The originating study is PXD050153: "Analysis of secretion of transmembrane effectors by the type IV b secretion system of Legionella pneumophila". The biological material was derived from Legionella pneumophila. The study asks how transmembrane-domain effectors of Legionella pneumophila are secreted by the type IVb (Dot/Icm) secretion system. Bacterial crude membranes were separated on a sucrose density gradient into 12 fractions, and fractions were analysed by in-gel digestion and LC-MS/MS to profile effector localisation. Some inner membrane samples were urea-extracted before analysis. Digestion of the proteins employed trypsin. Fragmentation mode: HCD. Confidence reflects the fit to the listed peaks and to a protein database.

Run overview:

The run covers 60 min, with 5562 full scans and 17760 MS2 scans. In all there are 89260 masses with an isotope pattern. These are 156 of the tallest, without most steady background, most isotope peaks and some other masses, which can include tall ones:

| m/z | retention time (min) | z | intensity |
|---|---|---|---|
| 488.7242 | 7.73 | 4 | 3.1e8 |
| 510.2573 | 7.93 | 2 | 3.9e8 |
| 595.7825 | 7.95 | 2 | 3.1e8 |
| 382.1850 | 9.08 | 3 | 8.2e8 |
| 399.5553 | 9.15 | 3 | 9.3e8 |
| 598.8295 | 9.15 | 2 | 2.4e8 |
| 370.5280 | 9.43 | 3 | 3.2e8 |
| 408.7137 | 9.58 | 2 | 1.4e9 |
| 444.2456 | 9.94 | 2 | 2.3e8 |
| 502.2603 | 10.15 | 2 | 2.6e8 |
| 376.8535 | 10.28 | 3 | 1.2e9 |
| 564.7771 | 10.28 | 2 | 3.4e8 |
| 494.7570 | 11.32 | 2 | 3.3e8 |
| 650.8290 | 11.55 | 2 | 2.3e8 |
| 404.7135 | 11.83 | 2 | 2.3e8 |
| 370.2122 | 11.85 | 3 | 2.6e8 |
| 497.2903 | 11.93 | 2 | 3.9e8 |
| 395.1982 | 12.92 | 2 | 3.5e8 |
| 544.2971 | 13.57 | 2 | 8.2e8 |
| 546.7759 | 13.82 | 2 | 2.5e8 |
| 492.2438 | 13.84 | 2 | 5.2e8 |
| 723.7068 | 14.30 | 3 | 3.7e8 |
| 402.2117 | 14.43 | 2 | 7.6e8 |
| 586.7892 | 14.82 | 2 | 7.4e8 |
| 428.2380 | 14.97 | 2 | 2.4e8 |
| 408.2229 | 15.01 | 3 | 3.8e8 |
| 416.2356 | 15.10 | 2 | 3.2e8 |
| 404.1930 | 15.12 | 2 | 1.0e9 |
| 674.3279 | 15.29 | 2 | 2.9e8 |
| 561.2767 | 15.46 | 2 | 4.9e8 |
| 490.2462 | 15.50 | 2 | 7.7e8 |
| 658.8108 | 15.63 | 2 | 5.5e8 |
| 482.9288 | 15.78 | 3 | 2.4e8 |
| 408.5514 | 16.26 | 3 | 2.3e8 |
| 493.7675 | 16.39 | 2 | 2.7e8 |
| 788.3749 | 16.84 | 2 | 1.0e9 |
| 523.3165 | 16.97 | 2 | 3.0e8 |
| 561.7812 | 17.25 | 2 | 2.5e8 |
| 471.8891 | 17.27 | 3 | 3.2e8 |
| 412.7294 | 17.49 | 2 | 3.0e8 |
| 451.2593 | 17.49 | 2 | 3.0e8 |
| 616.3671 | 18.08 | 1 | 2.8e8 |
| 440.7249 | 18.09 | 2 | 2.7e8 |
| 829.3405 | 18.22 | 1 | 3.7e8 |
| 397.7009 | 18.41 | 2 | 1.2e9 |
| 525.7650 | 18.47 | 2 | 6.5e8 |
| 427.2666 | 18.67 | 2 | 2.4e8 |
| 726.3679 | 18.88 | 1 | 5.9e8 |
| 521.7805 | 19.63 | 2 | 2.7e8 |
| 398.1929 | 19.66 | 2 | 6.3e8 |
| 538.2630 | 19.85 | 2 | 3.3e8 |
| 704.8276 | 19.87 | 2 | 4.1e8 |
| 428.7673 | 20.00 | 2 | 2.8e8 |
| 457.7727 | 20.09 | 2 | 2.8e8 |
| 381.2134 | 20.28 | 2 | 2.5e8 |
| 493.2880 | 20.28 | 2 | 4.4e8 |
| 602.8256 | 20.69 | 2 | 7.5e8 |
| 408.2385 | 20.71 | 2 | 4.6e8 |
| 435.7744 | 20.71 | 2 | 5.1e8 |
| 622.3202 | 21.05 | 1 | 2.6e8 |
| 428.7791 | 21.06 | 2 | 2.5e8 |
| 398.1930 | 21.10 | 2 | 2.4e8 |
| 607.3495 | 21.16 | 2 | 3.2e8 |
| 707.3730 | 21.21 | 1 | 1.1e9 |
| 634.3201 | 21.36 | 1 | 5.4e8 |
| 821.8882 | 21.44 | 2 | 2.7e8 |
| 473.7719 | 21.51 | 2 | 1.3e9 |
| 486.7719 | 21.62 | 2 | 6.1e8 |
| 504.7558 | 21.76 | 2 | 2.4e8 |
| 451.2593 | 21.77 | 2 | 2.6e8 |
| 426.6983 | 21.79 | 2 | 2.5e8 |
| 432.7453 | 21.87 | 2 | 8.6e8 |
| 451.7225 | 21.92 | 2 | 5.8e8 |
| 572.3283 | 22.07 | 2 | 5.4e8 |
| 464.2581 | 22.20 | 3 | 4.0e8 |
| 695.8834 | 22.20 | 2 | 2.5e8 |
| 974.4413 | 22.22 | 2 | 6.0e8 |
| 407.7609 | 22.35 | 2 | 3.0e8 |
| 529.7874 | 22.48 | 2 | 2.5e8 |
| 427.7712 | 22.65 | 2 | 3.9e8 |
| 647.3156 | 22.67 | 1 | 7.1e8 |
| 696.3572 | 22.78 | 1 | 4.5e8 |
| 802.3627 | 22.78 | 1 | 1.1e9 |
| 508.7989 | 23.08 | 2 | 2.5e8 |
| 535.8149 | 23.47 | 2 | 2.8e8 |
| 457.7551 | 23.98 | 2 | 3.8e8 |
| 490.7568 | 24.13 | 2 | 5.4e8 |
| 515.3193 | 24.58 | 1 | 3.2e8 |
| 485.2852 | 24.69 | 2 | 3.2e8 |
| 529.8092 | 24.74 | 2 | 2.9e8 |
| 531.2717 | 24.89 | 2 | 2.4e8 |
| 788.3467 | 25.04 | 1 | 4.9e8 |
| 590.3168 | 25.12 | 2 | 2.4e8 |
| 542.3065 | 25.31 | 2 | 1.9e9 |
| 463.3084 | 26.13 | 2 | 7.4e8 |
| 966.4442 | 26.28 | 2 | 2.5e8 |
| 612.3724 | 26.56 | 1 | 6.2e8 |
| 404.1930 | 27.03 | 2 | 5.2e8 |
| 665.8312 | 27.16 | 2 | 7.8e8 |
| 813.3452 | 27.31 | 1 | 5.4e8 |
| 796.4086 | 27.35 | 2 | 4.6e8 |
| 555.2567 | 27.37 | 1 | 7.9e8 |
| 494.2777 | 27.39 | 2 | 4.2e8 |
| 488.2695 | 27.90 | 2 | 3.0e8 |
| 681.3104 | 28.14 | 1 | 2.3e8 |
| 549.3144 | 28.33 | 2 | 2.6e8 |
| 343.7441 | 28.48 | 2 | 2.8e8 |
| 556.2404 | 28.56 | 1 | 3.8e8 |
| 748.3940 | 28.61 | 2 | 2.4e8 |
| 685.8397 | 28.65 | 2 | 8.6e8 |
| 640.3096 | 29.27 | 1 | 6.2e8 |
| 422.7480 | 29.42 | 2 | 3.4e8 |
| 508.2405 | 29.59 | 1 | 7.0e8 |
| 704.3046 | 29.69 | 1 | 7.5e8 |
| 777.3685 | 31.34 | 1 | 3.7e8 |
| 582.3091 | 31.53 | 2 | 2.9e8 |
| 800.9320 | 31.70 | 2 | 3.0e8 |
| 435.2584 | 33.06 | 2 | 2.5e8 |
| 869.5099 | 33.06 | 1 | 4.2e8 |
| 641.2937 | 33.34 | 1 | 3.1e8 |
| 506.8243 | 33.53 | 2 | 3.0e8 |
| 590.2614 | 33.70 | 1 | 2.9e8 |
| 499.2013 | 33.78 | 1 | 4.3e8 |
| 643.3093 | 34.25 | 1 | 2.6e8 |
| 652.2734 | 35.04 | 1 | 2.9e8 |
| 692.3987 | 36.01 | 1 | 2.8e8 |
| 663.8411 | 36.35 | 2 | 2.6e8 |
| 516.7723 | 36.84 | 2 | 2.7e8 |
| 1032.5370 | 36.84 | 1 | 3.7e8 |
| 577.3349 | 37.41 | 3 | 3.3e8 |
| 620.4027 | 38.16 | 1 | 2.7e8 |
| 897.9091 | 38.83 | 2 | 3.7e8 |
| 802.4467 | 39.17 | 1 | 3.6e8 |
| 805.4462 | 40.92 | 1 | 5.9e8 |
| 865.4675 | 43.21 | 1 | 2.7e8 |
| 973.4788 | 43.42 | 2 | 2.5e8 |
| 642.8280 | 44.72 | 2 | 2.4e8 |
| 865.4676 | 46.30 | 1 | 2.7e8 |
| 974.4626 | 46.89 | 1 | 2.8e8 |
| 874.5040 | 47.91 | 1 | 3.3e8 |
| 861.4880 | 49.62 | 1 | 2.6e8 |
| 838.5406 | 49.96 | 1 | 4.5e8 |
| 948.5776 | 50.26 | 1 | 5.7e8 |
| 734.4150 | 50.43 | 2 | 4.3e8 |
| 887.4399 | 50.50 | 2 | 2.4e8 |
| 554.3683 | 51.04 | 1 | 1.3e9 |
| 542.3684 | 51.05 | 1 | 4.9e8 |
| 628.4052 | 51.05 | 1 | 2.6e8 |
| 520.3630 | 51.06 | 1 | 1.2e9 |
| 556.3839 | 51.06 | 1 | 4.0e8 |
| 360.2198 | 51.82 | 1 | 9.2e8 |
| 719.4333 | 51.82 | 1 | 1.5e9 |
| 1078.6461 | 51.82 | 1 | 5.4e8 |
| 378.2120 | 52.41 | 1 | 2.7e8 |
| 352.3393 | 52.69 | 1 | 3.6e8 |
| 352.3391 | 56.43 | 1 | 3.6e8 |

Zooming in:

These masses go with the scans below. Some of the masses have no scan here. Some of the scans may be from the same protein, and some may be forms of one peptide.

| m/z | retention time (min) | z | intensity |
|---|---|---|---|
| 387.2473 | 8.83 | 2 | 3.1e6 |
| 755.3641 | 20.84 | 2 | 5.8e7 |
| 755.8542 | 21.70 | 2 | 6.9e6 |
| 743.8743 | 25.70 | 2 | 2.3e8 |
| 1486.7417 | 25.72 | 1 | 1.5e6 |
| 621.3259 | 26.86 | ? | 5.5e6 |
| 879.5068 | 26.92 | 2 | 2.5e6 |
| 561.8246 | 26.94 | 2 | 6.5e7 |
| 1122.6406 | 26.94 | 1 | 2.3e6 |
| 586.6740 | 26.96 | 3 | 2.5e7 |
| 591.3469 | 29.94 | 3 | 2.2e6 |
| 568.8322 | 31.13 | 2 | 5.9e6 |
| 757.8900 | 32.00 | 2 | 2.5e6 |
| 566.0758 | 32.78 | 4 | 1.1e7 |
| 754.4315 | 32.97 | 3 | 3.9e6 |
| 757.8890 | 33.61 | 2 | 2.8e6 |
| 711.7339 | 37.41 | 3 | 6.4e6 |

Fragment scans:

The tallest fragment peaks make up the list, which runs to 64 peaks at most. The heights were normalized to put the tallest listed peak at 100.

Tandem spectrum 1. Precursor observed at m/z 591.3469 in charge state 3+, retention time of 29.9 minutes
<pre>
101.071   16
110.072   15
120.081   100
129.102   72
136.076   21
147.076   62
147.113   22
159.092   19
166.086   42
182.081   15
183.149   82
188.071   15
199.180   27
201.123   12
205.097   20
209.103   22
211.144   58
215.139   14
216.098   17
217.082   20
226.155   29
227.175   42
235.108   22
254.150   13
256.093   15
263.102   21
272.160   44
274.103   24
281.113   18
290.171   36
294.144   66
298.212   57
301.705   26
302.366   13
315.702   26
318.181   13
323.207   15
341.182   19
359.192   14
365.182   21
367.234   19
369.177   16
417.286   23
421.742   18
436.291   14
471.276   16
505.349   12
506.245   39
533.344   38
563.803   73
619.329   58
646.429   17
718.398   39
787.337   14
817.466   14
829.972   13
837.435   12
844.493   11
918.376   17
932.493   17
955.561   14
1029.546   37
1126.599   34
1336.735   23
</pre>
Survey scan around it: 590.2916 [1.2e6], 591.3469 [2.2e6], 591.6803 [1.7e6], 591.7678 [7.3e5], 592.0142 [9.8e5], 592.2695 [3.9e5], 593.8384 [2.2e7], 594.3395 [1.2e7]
Top candidate: LPPKPLPPDVVITDE[+14.0157]K (fairly high)
Source protein: SPOR domain-containing protein (JBJ86_01950, A0AAN5PH53)
Peak identities:
  129.102 y1-H2O
  147.113 y1
  183.149 a2
  211.144 b2
  272.160 y2-H2O
  290.171 y2
  323.207 internal-PPK
  436.291 b4
  505.349 a5
  506.245 y4
  533.344 b5
  563.803 y10^2
  619.329 y5
  646.429 b6
  718.398 y6
  817.466 y7
  829.972 y15^2
  932.493 y8
  955.561 b9
  1029.546 y9
  1126.599 y10
  1336.735 y12

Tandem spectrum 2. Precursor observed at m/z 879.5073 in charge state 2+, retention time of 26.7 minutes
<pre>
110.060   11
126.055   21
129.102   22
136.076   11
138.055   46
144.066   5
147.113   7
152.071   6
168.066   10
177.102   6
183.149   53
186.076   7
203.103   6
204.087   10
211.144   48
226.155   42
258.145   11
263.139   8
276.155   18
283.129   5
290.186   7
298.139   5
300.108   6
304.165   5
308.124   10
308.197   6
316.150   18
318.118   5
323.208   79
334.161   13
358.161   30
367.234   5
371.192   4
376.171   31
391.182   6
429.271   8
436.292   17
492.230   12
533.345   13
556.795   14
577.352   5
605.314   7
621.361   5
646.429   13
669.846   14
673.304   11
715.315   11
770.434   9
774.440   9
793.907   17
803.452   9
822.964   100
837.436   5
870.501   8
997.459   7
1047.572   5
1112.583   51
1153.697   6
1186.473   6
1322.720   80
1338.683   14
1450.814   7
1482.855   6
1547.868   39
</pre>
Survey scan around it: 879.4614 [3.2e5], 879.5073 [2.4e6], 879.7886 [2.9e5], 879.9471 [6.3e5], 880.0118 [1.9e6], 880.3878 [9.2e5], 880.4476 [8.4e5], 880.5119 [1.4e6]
Compared with scan 1, the neutral mass is about 14.02 Da lighter. Recurring here: that scan's b2, b4, b5, b6 and y1. Moved by the same mass: scan 1's y2 to 276.155, y4 to 492.230, y5 to 605.314, y7 to 803.452, y10 to 1112.583.
Top candidate: LPPKPLPPDVVITDEK (high)
Source protein: SPOR domain-containing protein (JBJ86_01950, A0AAN5PH53)
Peak identities:
  129.102 y1-H2O
  147.113 y1
  183.149 a2
  211.144 b2
  226.155 internal-PK
  258.145 y2-H2O
  276.155 y2
  290.186 b3-H2O
  308.197 b3
  323.208 internal-PPK
  391.182 y3
  436.292 b4
  492.230 y4
  533.345 b5
  556.795 y10^2
  577.352 b11^2
  605.314 y5
  621.361 internal-PPDVVI
  646.429 b6
  774.440 y14^2
  803.452 y7
  822.964 y15^2
  870.501 precursor-H2O^2
  1112.583 y10
  1153.697 b11
  1322.720 y12
  1450.814 y13
  1482.855 b14
  1547.868 y14

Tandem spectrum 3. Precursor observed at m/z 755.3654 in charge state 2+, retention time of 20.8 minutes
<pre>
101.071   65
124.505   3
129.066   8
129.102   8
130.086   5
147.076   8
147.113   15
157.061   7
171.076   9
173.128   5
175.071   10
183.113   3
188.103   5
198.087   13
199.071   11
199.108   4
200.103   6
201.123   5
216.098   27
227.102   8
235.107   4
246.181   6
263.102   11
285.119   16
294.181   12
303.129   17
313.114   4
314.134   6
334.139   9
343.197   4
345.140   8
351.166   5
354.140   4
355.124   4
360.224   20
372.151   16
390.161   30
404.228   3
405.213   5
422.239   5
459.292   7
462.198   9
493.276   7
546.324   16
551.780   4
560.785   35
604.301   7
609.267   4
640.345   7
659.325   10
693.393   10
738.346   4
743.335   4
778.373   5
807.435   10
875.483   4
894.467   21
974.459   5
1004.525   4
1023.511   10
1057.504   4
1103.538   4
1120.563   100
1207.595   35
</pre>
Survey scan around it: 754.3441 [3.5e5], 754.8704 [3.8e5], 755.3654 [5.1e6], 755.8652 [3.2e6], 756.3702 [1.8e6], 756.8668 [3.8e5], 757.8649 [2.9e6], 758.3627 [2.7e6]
Top candidate: SSQSPESNFSVNVK (high)
Source protein: SPOR domain-containing protein (JBJ86_01950, A0AAN5PH53)
Peak identities:
  101.071 Q immonium
  129.102 y1-H2O
  130.086 y1-NH3
  147.076 a2
  147.113 y1
  157.061 b2-H2O
  175.071 b2
  188.103 internal-SQ-CO
  198.087 internal-SQ-H2O
  199.108 internal-PE-CO
  216.098 internal-SQ
  227.102 internal-PE
  235.107 internal-FS
  246.181 y2
  285.119 b3-H2O
  303.129 b3
  314.134 internal-SPE
  343.197 y3-NH3
  360.224 y3
  372.151 b4-H2O
  390.161 b4
  459.292 y4
  546.324 y5
  551.780 y10-H2O^2
  560.785 y10^2
  604.301 y11^2
  659.325 y12-H2O^2
  693.393 y6
  807.435 y7
  894.467 y8
  1023.511 y9
  1103.538 y10-NH3
  1120.563 y10
  1207.595 y11

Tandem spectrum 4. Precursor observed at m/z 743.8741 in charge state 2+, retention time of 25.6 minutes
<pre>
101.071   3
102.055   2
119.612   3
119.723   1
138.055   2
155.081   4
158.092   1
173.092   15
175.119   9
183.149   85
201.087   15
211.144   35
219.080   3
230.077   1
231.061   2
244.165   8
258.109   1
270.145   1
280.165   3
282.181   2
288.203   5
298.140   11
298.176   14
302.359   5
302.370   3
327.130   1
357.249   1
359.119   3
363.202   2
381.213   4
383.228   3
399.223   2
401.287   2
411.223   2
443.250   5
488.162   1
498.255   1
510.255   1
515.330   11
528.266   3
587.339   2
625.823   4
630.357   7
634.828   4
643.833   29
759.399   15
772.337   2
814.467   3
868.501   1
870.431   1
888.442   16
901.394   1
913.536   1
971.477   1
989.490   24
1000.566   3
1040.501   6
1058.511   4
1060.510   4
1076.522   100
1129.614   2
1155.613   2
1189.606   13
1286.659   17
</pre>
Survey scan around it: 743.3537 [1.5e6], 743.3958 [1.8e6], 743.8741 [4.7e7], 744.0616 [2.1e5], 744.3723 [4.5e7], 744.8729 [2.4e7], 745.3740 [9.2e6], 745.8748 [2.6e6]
Top candidate: AEPISTEEDNLIR (high)
Source protein: SPOR domain-containing protein (JBJ86_01950, A0AAN5PH53)
Peak identities:
  102.055 E immonium
  158.092 y1-NH3
  173.092 a2
  175.119 y1
  183.149 internal-PI-CO
  201.087 b2
  211.144 internal-PI
  230.077 internal-DN
  270.145 a3
  280.165 internal-PIS-H2O
  288.203 y2
  298.140 b3
  298.176 internal-PIS
  383.228 a4
  399.223 internal-PIST
  401.287 y3
  411.223 b4
  498.255 b5
  515.330 y4
  528.266 internal-PISTE
  630.357 y5
  634.828 y11-H2O^2
  643.833 y11^2
  759.399 y6
  870.431 y7-H2O
  888.442 y7
  971.477 y8-H2O
  989.490 y8
  1058.511 y9-H2O
  1076.522 y9
  1189.606 y10
  1286.659 y11
Apparently also in the isolation window: DDQESVNIETIPK (2+, m/z 744.37): b2 231.061, y2 244.165, y3 357.249, b3 359.119, b4 488.162, y5 587.339, y7 814.467, b8 901.394, y8 913.536, y9 1000.566, y10 1129.614

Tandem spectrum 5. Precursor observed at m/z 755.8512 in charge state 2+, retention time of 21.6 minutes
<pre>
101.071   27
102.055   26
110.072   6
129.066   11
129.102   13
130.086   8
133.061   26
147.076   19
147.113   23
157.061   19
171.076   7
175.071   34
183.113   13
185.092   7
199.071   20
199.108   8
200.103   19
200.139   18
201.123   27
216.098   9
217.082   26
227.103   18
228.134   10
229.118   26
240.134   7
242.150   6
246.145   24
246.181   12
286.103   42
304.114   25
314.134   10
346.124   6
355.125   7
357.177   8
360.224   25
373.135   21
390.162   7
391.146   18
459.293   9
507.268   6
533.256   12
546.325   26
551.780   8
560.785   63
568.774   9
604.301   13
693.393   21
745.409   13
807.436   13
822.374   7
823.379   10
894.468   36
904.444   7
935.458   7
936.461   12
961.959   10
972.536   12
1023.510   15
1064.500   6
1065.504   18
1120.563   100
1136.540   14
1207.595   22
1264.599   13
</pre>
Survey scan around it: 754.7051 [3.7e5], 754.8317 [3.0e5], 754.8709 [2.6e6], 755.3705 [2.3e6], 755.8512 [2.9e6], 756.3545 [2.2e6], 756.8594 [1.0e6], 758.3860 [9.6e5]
Compared with scan 3, this peptide measures about 0.97 Da heavier. Recurring here: that scan's y6, y7, y8, y9, y10, y10^2, y11 and y11^2.
Top candidate: SSQ[+0.9840]SPESNFSVNVK (fairly high)
Source protein: SPOR domain-containing protein (JBJ86_01950, A0AAN5PH53)
Peak identities:
  102.055 E immonium
  129.102 y1-H2O
  130.086 y1-NH3
  147.076 a2
  147.113 y1
  157.061 b2-H2O
  175.071 b2
  185.092 internal-SP
  199.071 internal-SQ[+0.9840]-H2O
  199.108 internal-PE-CO
  217.082 internal-SQ[+0.9840]
  227.103 internal-PE
  246.181 y2
  286.103 b3-H2O
  304.114 b3
  314.134 internal-Q[+0.9840]SP
  360.224 y3
  373.135 b4-H2O
  391.146 b4
  459.293 y4
  546.325 y5
  551.780 y10-H2O^2
  560.785 y10^2
  604.301 y11^2
  693.393 y6
  807.436 y7
  894.468 y8
  1023.510 y9
  1120.563 y10
  1207.595 y11

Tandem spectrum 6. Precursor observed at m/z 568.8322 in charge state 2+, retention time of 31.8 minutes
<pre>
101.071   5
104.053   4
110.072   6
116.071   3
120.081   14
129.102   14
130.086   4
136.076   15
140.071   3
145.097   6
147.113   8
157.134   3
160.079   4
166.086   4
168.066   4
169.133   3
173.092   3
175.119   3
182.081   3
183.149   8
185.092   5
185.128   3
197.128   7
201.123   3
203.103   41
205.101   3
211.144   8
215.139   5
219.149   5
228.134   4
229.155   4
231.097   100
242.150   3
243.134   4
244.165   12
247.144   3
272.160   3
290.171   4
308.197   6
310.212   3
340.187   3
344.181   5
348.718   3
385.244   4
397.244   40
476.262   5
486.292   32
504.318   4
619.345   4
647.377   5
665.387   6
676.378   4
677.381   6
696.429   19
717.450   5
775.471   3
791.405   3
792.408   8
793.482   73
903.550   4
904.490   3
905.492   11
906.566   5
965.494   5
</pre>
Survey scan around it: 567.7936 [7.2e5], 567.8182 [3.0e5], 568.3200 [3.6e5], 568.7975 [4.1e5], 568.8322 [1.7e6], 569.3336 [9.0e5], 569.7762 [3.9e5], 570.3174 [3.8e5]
Top candidate: TEIPPIPVE[+14.0157]K (fairly high)
Source protein: SPOR domain-containing protein (JBJ86_01950, A0AAN5PH53)
Peak identities:
  129.102 y1-H2O
  130.086 y1-NH3
  147.113 y1
  169.133 internal-PV-CO
  183.149 internal-IP-CO
  197.128 internal-PV
  203.103 a2
  211.144 internal-IP
  215.139 internal-EI-CO
  231.097 b2
  243.134 internal-EI
  272.160 y2-H2O
  290.171 y2
  308.197 internal-IPP
  310.212 internal-IPV
  340.187 internal-EIP
  344.181 b3
  348.718 y6^2
  397.244 y7^2
  486.292 y4
  504.318 internal-PPIPV
  647.377 internal-PPIPVE[+14.0157]
  696.429 y6
  775.471 y7-H2O
  793.482 y7
  906.566 y8

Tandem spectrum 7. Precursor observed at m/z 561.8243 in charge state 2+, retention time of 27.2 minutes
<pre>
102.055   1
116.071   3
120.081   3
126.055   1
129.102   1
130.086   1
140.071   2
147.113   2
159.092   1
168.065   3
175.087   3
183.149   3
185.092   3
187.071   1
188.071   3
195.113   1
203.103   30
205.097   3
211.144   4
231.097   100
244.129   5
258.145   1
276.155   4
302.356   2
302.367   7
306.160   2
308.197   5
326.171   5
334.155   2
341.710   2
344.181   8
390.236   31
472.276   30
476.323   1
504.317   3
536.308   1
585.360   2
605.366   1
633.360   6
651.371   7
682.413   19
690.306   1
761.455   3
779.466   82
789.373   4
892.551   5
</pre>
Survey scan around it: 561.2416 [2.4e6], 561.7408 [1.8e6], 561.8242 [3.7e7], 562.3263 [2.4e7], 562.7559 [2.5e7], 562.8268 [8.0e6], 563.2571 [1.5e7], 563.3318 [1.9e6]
Against scan 6, the neutral mass is about 14.02 Da lighter. The peaks in common include that scan's b2, b3 and y1. Shifted by that mass, divided by the ion's charge: scan 6's y2 to 276.155, y4 to 472.276, y6 to 682.413, y6^2 to 341.710, y7 to 779.466.
Top candidate: TEIPPIPVEK (high)
Source protein: SPOR domain-containing protein (JBJ86_01950, A0AAN5PH53)
Peak identities:
  102.055 E immonium
  129.102 y1-H2O
  130.086 y1-NH3
  147.113 y1
  183.149 internal-IP-CO
  195.113 internal-PP
  203.103 a2
  211.144 internal-IP
  231.097 b2
  258.145 y2-H2O
  276.155 y2
  308.197 internal-IPP
  326.171 b3-H2O
  341.710 y6^2
  344.181 b3
  390.236 y7^2
  472.276 y4
  504.317 internal-PPIPV
  536.308 internal-PIPVE
  585.360 y5
  633.360 b6-H2O
  651.371 b6
  682.413 y6
  761.455 y7-H2O
  779.466 y7
  892.551 y8

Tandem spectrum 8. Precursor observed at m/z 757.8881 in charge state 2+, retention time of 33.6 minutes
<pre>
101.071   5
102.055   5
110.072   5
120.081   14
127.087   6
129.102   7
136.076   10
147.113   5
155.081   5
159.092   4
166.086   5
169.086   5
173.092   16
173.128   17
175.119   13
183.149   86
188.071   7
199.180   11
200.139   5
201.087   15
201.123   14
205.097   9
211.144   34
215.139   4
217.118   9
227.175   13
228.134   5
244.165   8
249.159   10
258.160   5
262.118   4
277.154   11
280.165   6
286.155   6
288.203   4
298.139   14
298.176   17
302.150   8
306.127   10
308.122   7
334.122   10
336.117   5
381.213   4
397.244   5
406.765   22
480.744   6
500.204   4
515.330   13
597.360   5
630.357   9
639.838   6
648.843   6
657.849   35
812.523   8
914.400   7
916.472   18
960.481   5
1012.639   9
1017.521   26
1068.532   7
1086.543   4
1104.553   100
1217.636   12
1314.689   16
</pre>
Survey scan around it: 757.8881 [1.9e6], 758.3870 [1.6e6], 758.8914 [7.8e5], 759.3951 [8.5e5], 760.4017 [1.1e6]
Against scan 4, this peptide measures about 28.03 Da heavier. Shared peaks include scan 4's b2, b3, y1, y2, y4 and y5. Shifted by that mass: scan 4's y7 to 916.472, y8 to 1017.521, y9 to 1104.553, y10 to 1217.636, y11 to 1314.689.
Top candidate: AEPISTE[+14.0157]E[+14.0157]DNLIR (fairly high)
Source protein: SPOR domain-containing protein (JBJ86_01950, A0AAN5PH53)
Peak identities:
  102.055 E immonium
  173.092 a2
  175.119 y1
  201.087 b2
  280.165 internal-PIS-H2O
  288.203 y2
  298.139 b3
  298.176 internal-PIS
  515.330 y4
  630.357 y5
  648.843 y11-H2O^2
  657.849 y11^2
  916.472 y7
  1017.521 y8
  1086.543 y9-H2O
  1104.553 y9
  1217.636 y10
  1314.689 y11

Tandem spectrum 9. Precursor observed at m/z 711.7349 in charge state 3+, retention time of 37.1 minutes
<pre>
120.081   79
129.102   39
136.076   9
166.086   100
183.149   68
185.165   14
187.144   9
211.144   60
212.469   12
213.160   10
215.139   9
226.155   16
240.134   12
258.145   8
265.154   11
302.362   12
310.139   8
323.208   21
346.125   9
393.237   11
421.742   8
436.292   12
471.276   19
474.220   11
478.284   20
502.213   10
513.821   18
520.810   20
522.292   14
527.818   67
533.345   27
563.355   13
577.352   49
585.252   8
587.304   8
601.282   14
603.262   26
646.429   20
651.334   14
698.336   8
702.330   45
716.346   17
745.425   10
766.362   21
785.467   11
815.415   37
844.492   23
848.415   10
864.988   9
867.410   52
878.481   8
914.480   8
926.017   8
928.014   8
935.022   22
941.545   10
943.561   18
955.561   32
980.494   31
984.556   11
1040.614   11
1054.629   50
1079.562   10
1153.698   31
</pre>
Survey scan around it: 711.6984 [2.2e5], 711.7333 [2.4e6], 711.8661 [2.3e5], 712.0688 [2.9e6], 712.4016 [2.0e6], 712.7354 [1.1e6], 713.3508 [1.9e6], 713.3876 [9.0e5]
Compared with scan 2, this peptide measures about 375.18 Da heavier. Shared peaks include scan 2's b2, b4, b5, b6, b11 and b11^2. Moved by the same mass: scan 2's y1 to 522.292 (y4 here), y2 to 651.334 (y5 here), y3 to 766.362 (y6 here), y4 to 867.410 (y7 here), y5 to 980.494 (y8 here).
Top candidate: LPPKPLPPDVVITDEKEVF (high)
Source protein: SPOR domain-containing protein (JBJ86_01950, A0AAN5PH53)
Peak identities:
  120.081 F immonium
  166.086 y1
  183.149 a2
  185.165 internal-VI-CO
  187.144 internal-IT-CO
  211.144 b2
  213.160 internal-VI
  215.139 internal-IT
  226.155 internal-PK
  240.134 internal-EK-H2O
  258.145 internal-EK
  265.154 y2
  310.139 internal-PPD
  323.208 internal-PPK
  346.125 internal-TDE
  436.292 b4
  474.220 internal-TDEK
  478.284 b9^2
  502.213 internal-DEKE
  522.292 y4
  527.818 b10^2
  533.345 b5
  577.352 b11^2
  646.429 b6
  651.334 y5
  766.362 y6
  867.410 y7
  926.017 b17-H2O^2
  935.022 b17^2
  955.561 b9
  980.494 y8
  984.556 b18^2
  1054.629 b10
  1079.562 y9
  1153.698 b11

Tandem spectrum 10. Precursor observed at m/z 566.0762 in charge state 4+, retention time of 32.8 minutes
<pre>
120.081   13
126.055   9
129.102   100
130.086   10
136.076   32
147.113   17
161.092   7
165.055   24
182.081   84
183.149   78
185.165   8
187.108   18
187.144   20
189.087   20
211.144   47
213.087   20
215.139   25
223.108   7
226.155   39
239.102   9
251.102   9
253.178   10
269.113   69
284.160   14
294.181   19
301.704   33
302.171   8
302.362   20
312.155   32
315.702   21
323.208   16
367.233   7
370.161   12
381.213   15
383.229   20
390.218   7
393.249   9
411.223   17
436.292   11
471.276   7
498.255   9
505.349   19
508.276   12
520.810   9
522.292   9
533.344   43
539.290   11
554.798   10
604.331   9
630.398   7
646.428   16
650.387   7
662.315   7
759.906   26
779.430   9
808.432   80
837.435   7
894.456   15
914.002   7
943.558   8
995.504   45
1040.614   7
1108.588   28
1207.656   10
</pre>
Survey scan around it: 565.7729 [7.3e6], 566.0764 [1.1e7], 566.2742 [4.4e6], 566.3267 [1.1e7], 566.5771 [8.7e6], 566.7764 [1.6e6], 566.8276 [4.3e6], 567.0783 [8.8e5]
Relative to scan 9, the neutral mass is about 128.09 Da heavier. The peaks in common include scan 9's b2, b4, b5 and b6. Moved by the same mass: that scan's y1 to 294.181 (y2 here), y2 to 393.249 (y3 here), y4 to 650.387 (y5 here), y5 to 779.430 (y6 here), y6 to 894.456 (y7 here).
Top candidate: LPPKPLPPDVVITDEKEVFK (high)
Source protein: SPOR domain-containing protein (JBJ86_01950, A0AAN5PH53)
Peak identities:
  120.081 F immonium
  129.102 y1-H2O
  130.086 y1-NH3
  147.113 y1
  183.149 a2
  187.144 internal-IT-CO
  211.144 b2
  213.087 internal-PD
  215.139 internal-IT
  226.155 internal-PK
  294.181 y2
  312.155 internal-PDV
  323.208 internal-PPK
  381.213 y6-H2O^2
  390.218 y6^2
  393.249 y3
  411.223 internal-PDVV
  436.292 b4
  498.255 y8^2
  505.349 a5
  508.276 internal-PPDVV
  522.292 y4
  533.344 b5
  539.290 y14^3
  554.798 y9^2
  604.331 y10^2
  630.398 internal-PPKPLP
  646.428 b6
  650.387 y5
  759.906 y13^2
  779.430 y6
  808.432 y14^2
  894.456 y7
  995.504 y8
  1108.588 y9
  1207.656 y10

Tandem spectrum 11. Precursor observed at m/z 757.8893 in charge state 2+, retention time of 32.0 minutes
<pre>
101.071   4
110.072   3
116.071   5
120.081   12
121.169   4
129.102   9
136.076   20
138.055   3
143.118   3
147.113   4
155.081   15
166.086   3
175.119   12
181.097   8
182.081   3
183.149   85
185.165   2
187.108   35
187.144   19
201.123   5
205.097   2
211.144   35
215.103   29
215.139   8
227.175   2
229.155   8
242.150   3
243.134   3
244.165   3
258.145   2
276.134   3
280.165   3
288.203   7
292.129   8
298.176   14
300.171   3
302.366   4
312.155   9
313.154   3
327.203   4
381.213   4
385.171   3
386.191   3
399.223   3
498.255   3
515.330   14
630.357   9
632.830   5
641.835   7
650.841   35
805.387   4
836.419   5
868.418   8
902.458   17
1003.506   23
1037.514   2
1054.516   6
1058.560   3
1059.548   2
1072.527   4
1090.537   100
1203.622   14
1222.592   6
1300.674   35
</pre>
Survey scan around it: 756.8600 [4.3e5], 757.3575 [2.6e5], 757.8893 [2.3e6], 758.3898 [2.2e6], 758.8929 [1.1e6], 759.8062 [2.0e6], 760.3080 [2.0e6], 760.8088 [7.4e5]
Same precursor as scan 8, but 2 min earlier. A modification may sit on another residue here, which would move the fragments between the two sites. The peaks in common include scan 8's y1, y2, y4 and y5.
Top candidate: AE[+14.0157]PISTE[+14.0157]EDNLIR (low) / AE[+14.0157]PISTEE[+14.0157]DNLIR (very low)
The doubt is over which residue is modified.
Source protein: SPOR domain-containing protein (JBJ86_01950, A0AAN5PH53)
Peak identities under the best match:
  175.119 y1
  183.149 internal-PI-CO
  187.108 a2
  201.123 internal-IS
  211.144 internal-PI
  215.103 b2
  227.175 internal-LI
  280.165 internal-PIS-H2O
  288.203 y2
  298.176 internal-PIS
  312.155 b3
  399.223 internal-PIST
  515.330 y4
  630.357 y5
  641.835 y11-H2O^2
  650.841 y11^2
  902.458 y7
  1003.506 y8
  1072.527 y9-H2O
  1090.537 y9
  1203.622 y10
  1300.674 y11

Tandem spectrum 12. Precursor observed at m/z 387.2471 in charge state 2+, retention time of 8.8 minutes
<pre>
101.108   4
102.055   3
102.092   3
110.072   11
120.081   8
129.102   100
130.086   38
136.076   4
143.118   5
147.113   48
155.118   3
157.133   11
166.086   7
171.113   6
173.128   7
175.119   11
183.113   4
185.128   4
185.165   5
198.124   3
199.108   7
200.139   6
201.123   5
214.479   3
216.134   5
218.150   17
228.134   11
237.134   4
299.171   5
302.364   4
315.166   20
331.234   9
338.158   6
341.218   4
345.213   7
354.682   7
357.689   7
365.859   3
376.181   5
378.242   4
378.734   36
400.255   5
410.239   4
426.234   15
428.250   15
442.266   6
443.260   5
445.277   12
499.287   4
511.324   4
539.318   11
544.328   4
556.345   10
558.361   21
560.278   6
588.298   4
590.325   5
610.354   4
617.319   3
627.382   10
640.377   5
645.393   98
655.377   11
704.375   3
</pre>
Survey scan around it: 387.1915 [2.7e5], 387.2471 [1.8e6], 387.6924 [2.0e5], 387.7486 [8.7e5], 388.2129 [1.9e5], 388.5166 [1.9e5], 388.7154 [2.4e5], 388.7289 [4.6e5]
Top candidate: KSINLAK (high)
Source protein: SPOR domain-containing protein (JBJ86_01950, A0AAN5PH53)
Peak identities:
  101.108 a1
  129.102 y1-H2O
  130.086 y1-NH3
  147.113 y1
  157.133 internal-LA-CO
  185.128 internal-LA
  198.124 b2-H2O
  199.108 b2-NH3
  200.139 y2-H2O
  201.123 y2-NH3
  216.134 b2
  218.150 y2
  228.134 internal-IN
  299.171 internal-NLA
  315.166 internal-SIN
  331.234 y3
  341.218 internal-INL
  378.242 precursor-H2O^2
  378.734 precursor-NH3^2
  426.234 b4-NH3
  428.250 y4-NH3
  443.260 b4
  445.277 y4
  539.318 b5-NH3
  556.345 b5
  558.361 y5
  610.354 b6-NH3
  627.382 b6
  645.393 y6

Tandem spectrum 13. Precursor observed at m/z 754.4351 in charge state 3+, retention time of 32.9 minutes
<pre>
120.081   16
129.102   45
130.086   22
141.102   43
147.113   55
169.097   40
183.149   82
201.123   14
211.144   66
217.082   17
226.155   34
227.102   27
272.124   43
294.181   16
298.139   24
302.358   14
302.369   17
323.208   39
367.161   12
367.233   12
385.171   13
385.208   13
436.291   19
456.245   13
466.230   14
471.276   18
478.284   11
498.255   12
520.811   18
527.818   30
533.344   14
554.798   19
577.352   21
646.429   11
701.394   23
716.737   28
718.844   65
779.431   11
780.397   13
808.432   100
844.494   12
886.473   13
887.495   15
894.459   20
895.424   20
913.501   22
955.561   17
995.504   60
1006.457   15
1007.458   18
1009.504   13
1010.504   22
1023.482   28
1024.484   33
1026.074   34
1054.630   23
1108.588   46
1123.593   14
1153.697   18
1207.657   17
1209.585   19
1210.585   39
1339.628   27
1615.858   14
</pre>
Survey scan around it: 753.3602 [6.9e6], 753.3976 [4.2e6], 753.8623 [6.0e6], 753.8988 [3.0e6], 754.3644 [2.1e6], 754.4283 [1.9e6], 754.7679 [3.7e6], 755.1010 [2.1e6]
Same neutral mass as scan 10, in a different charge state and at about the same time. The peaks in common include scan 10's y6, y7, y8, y8^2, y9, y9^2, y10 and y14^2.
Top candidate: LPPKPLPPDVVITDEKEVFK (high)
Source protein: SPOR domain-containing protein (JBJ86_01950, A0AAN5PH53)
Peak identities:
  120.081 F immonium
  129.102 y1-H2O
  130.086 y1-NH3
  147.113 y1
  183.149 a2
  211.144 b2
  217.082 internal-TD
  226.155 internal-PK
  294.181 y2
  323.208 internal-PPK
  436.291 b4
  478.284 b9^2
  498.255 y8^2
  527.818 b10^2
  533.344 b5
  554.798 y9^2
  577.352 b11^2
  646.429 b6
  716.737 y19^3
  779.431 y6
  808.432 y14^2
  894.459 y7
  913.501 y16^2
  955.561 b9
  995.504 y8
  1026.074 y18^2
  1054.630 b10
  1108.588 y9
  1153.697 b11
  1207.657 y10
  1615.858 y14

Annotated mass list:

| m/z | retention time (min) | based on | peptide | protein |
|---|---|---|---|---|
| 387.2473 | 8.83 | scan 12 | KSINLAK | SPOR domain-containing protein (A0AAN5PH53) |
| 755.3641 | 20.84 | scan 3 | SSQSPESNFSVNVK | SPOR domain-containing protein (A0AAN5PH53) |
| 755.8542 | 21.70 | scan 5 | SSQ[+0.9840]SPESNFSVNVK | SPOR domain-containing protein (A0AAN5PH53) |
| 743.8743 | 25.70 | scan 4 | AEPISTEEDNLIR | SPOR domain-containing protein (A0AAN5PH53) |
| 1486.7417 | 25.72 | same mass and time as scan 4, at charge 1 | AEPISTEEDNLIR | SPOR domain-containing protein (A0AAN5PH53) |
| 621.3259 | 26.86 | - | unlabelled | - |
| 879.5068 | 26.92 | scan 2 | LPPKPLPPDVVITDEK | SPOR domain-containing protein (A0AAN5PH53) |
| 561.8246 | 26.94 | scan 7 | TEIPPIPVEK | SPOR domain-containing protein (A0AAN5PH53) |
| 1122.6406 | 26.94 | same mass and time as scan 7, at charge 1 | TEIPPIPVEK | SPOR domain-containing protein (A0AAN5PH53) |
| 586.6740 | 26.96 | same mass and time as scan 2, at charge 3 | LPPKPLPPDVVITDEK | SPOR domain-containing protein (A0AAN5PH53) |
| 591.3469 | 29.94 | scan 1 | LPPKPLPPDVVITDE[+14.0157]K | SPOR domain-containing protein (A0AAN5PH53) |
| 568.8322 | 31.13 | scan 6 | TEIPPIPVE[+14.0157]K | SPOR domain-containing protein (A0AAN5PH53) |
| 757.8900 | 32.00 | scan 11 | AE[+14.0157]PISTE[+14.0157]EDNLIR (site uncertain) | SPOR domain-containing protein (A0AAN5PH53) |
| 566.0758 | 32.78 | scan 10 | LPPKPLPPDVVITDEKEVFK | SPOR domain-containing protein (A0AAN5PH53) |
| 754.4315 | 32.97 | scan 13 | LPPKPLPPDVVITDEKEVFK | SPOR domain-containing protein (A0AAN5PH53) |
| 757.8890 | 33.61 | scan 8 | AEPISTE[+14.0157]E[+14.0157]DNLIR | SPOR domain-containing protein (A0AAN5PH53) |
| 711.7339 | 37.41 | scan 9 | LPPKPLPPDVVITDEKEVF | SPOR domain-containing protein (A0AAN5PH53) |

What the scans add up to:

- Scans 1, 2, 3, 4, 5, 6, 7, 8, 9, 10, 11, 12 and 13: 7 peptides of SPOR domain-containing protein (JBJ86_01950, A0AAN5PH53). These scans cover residues 34-67 and 74-103 of its 256 residues.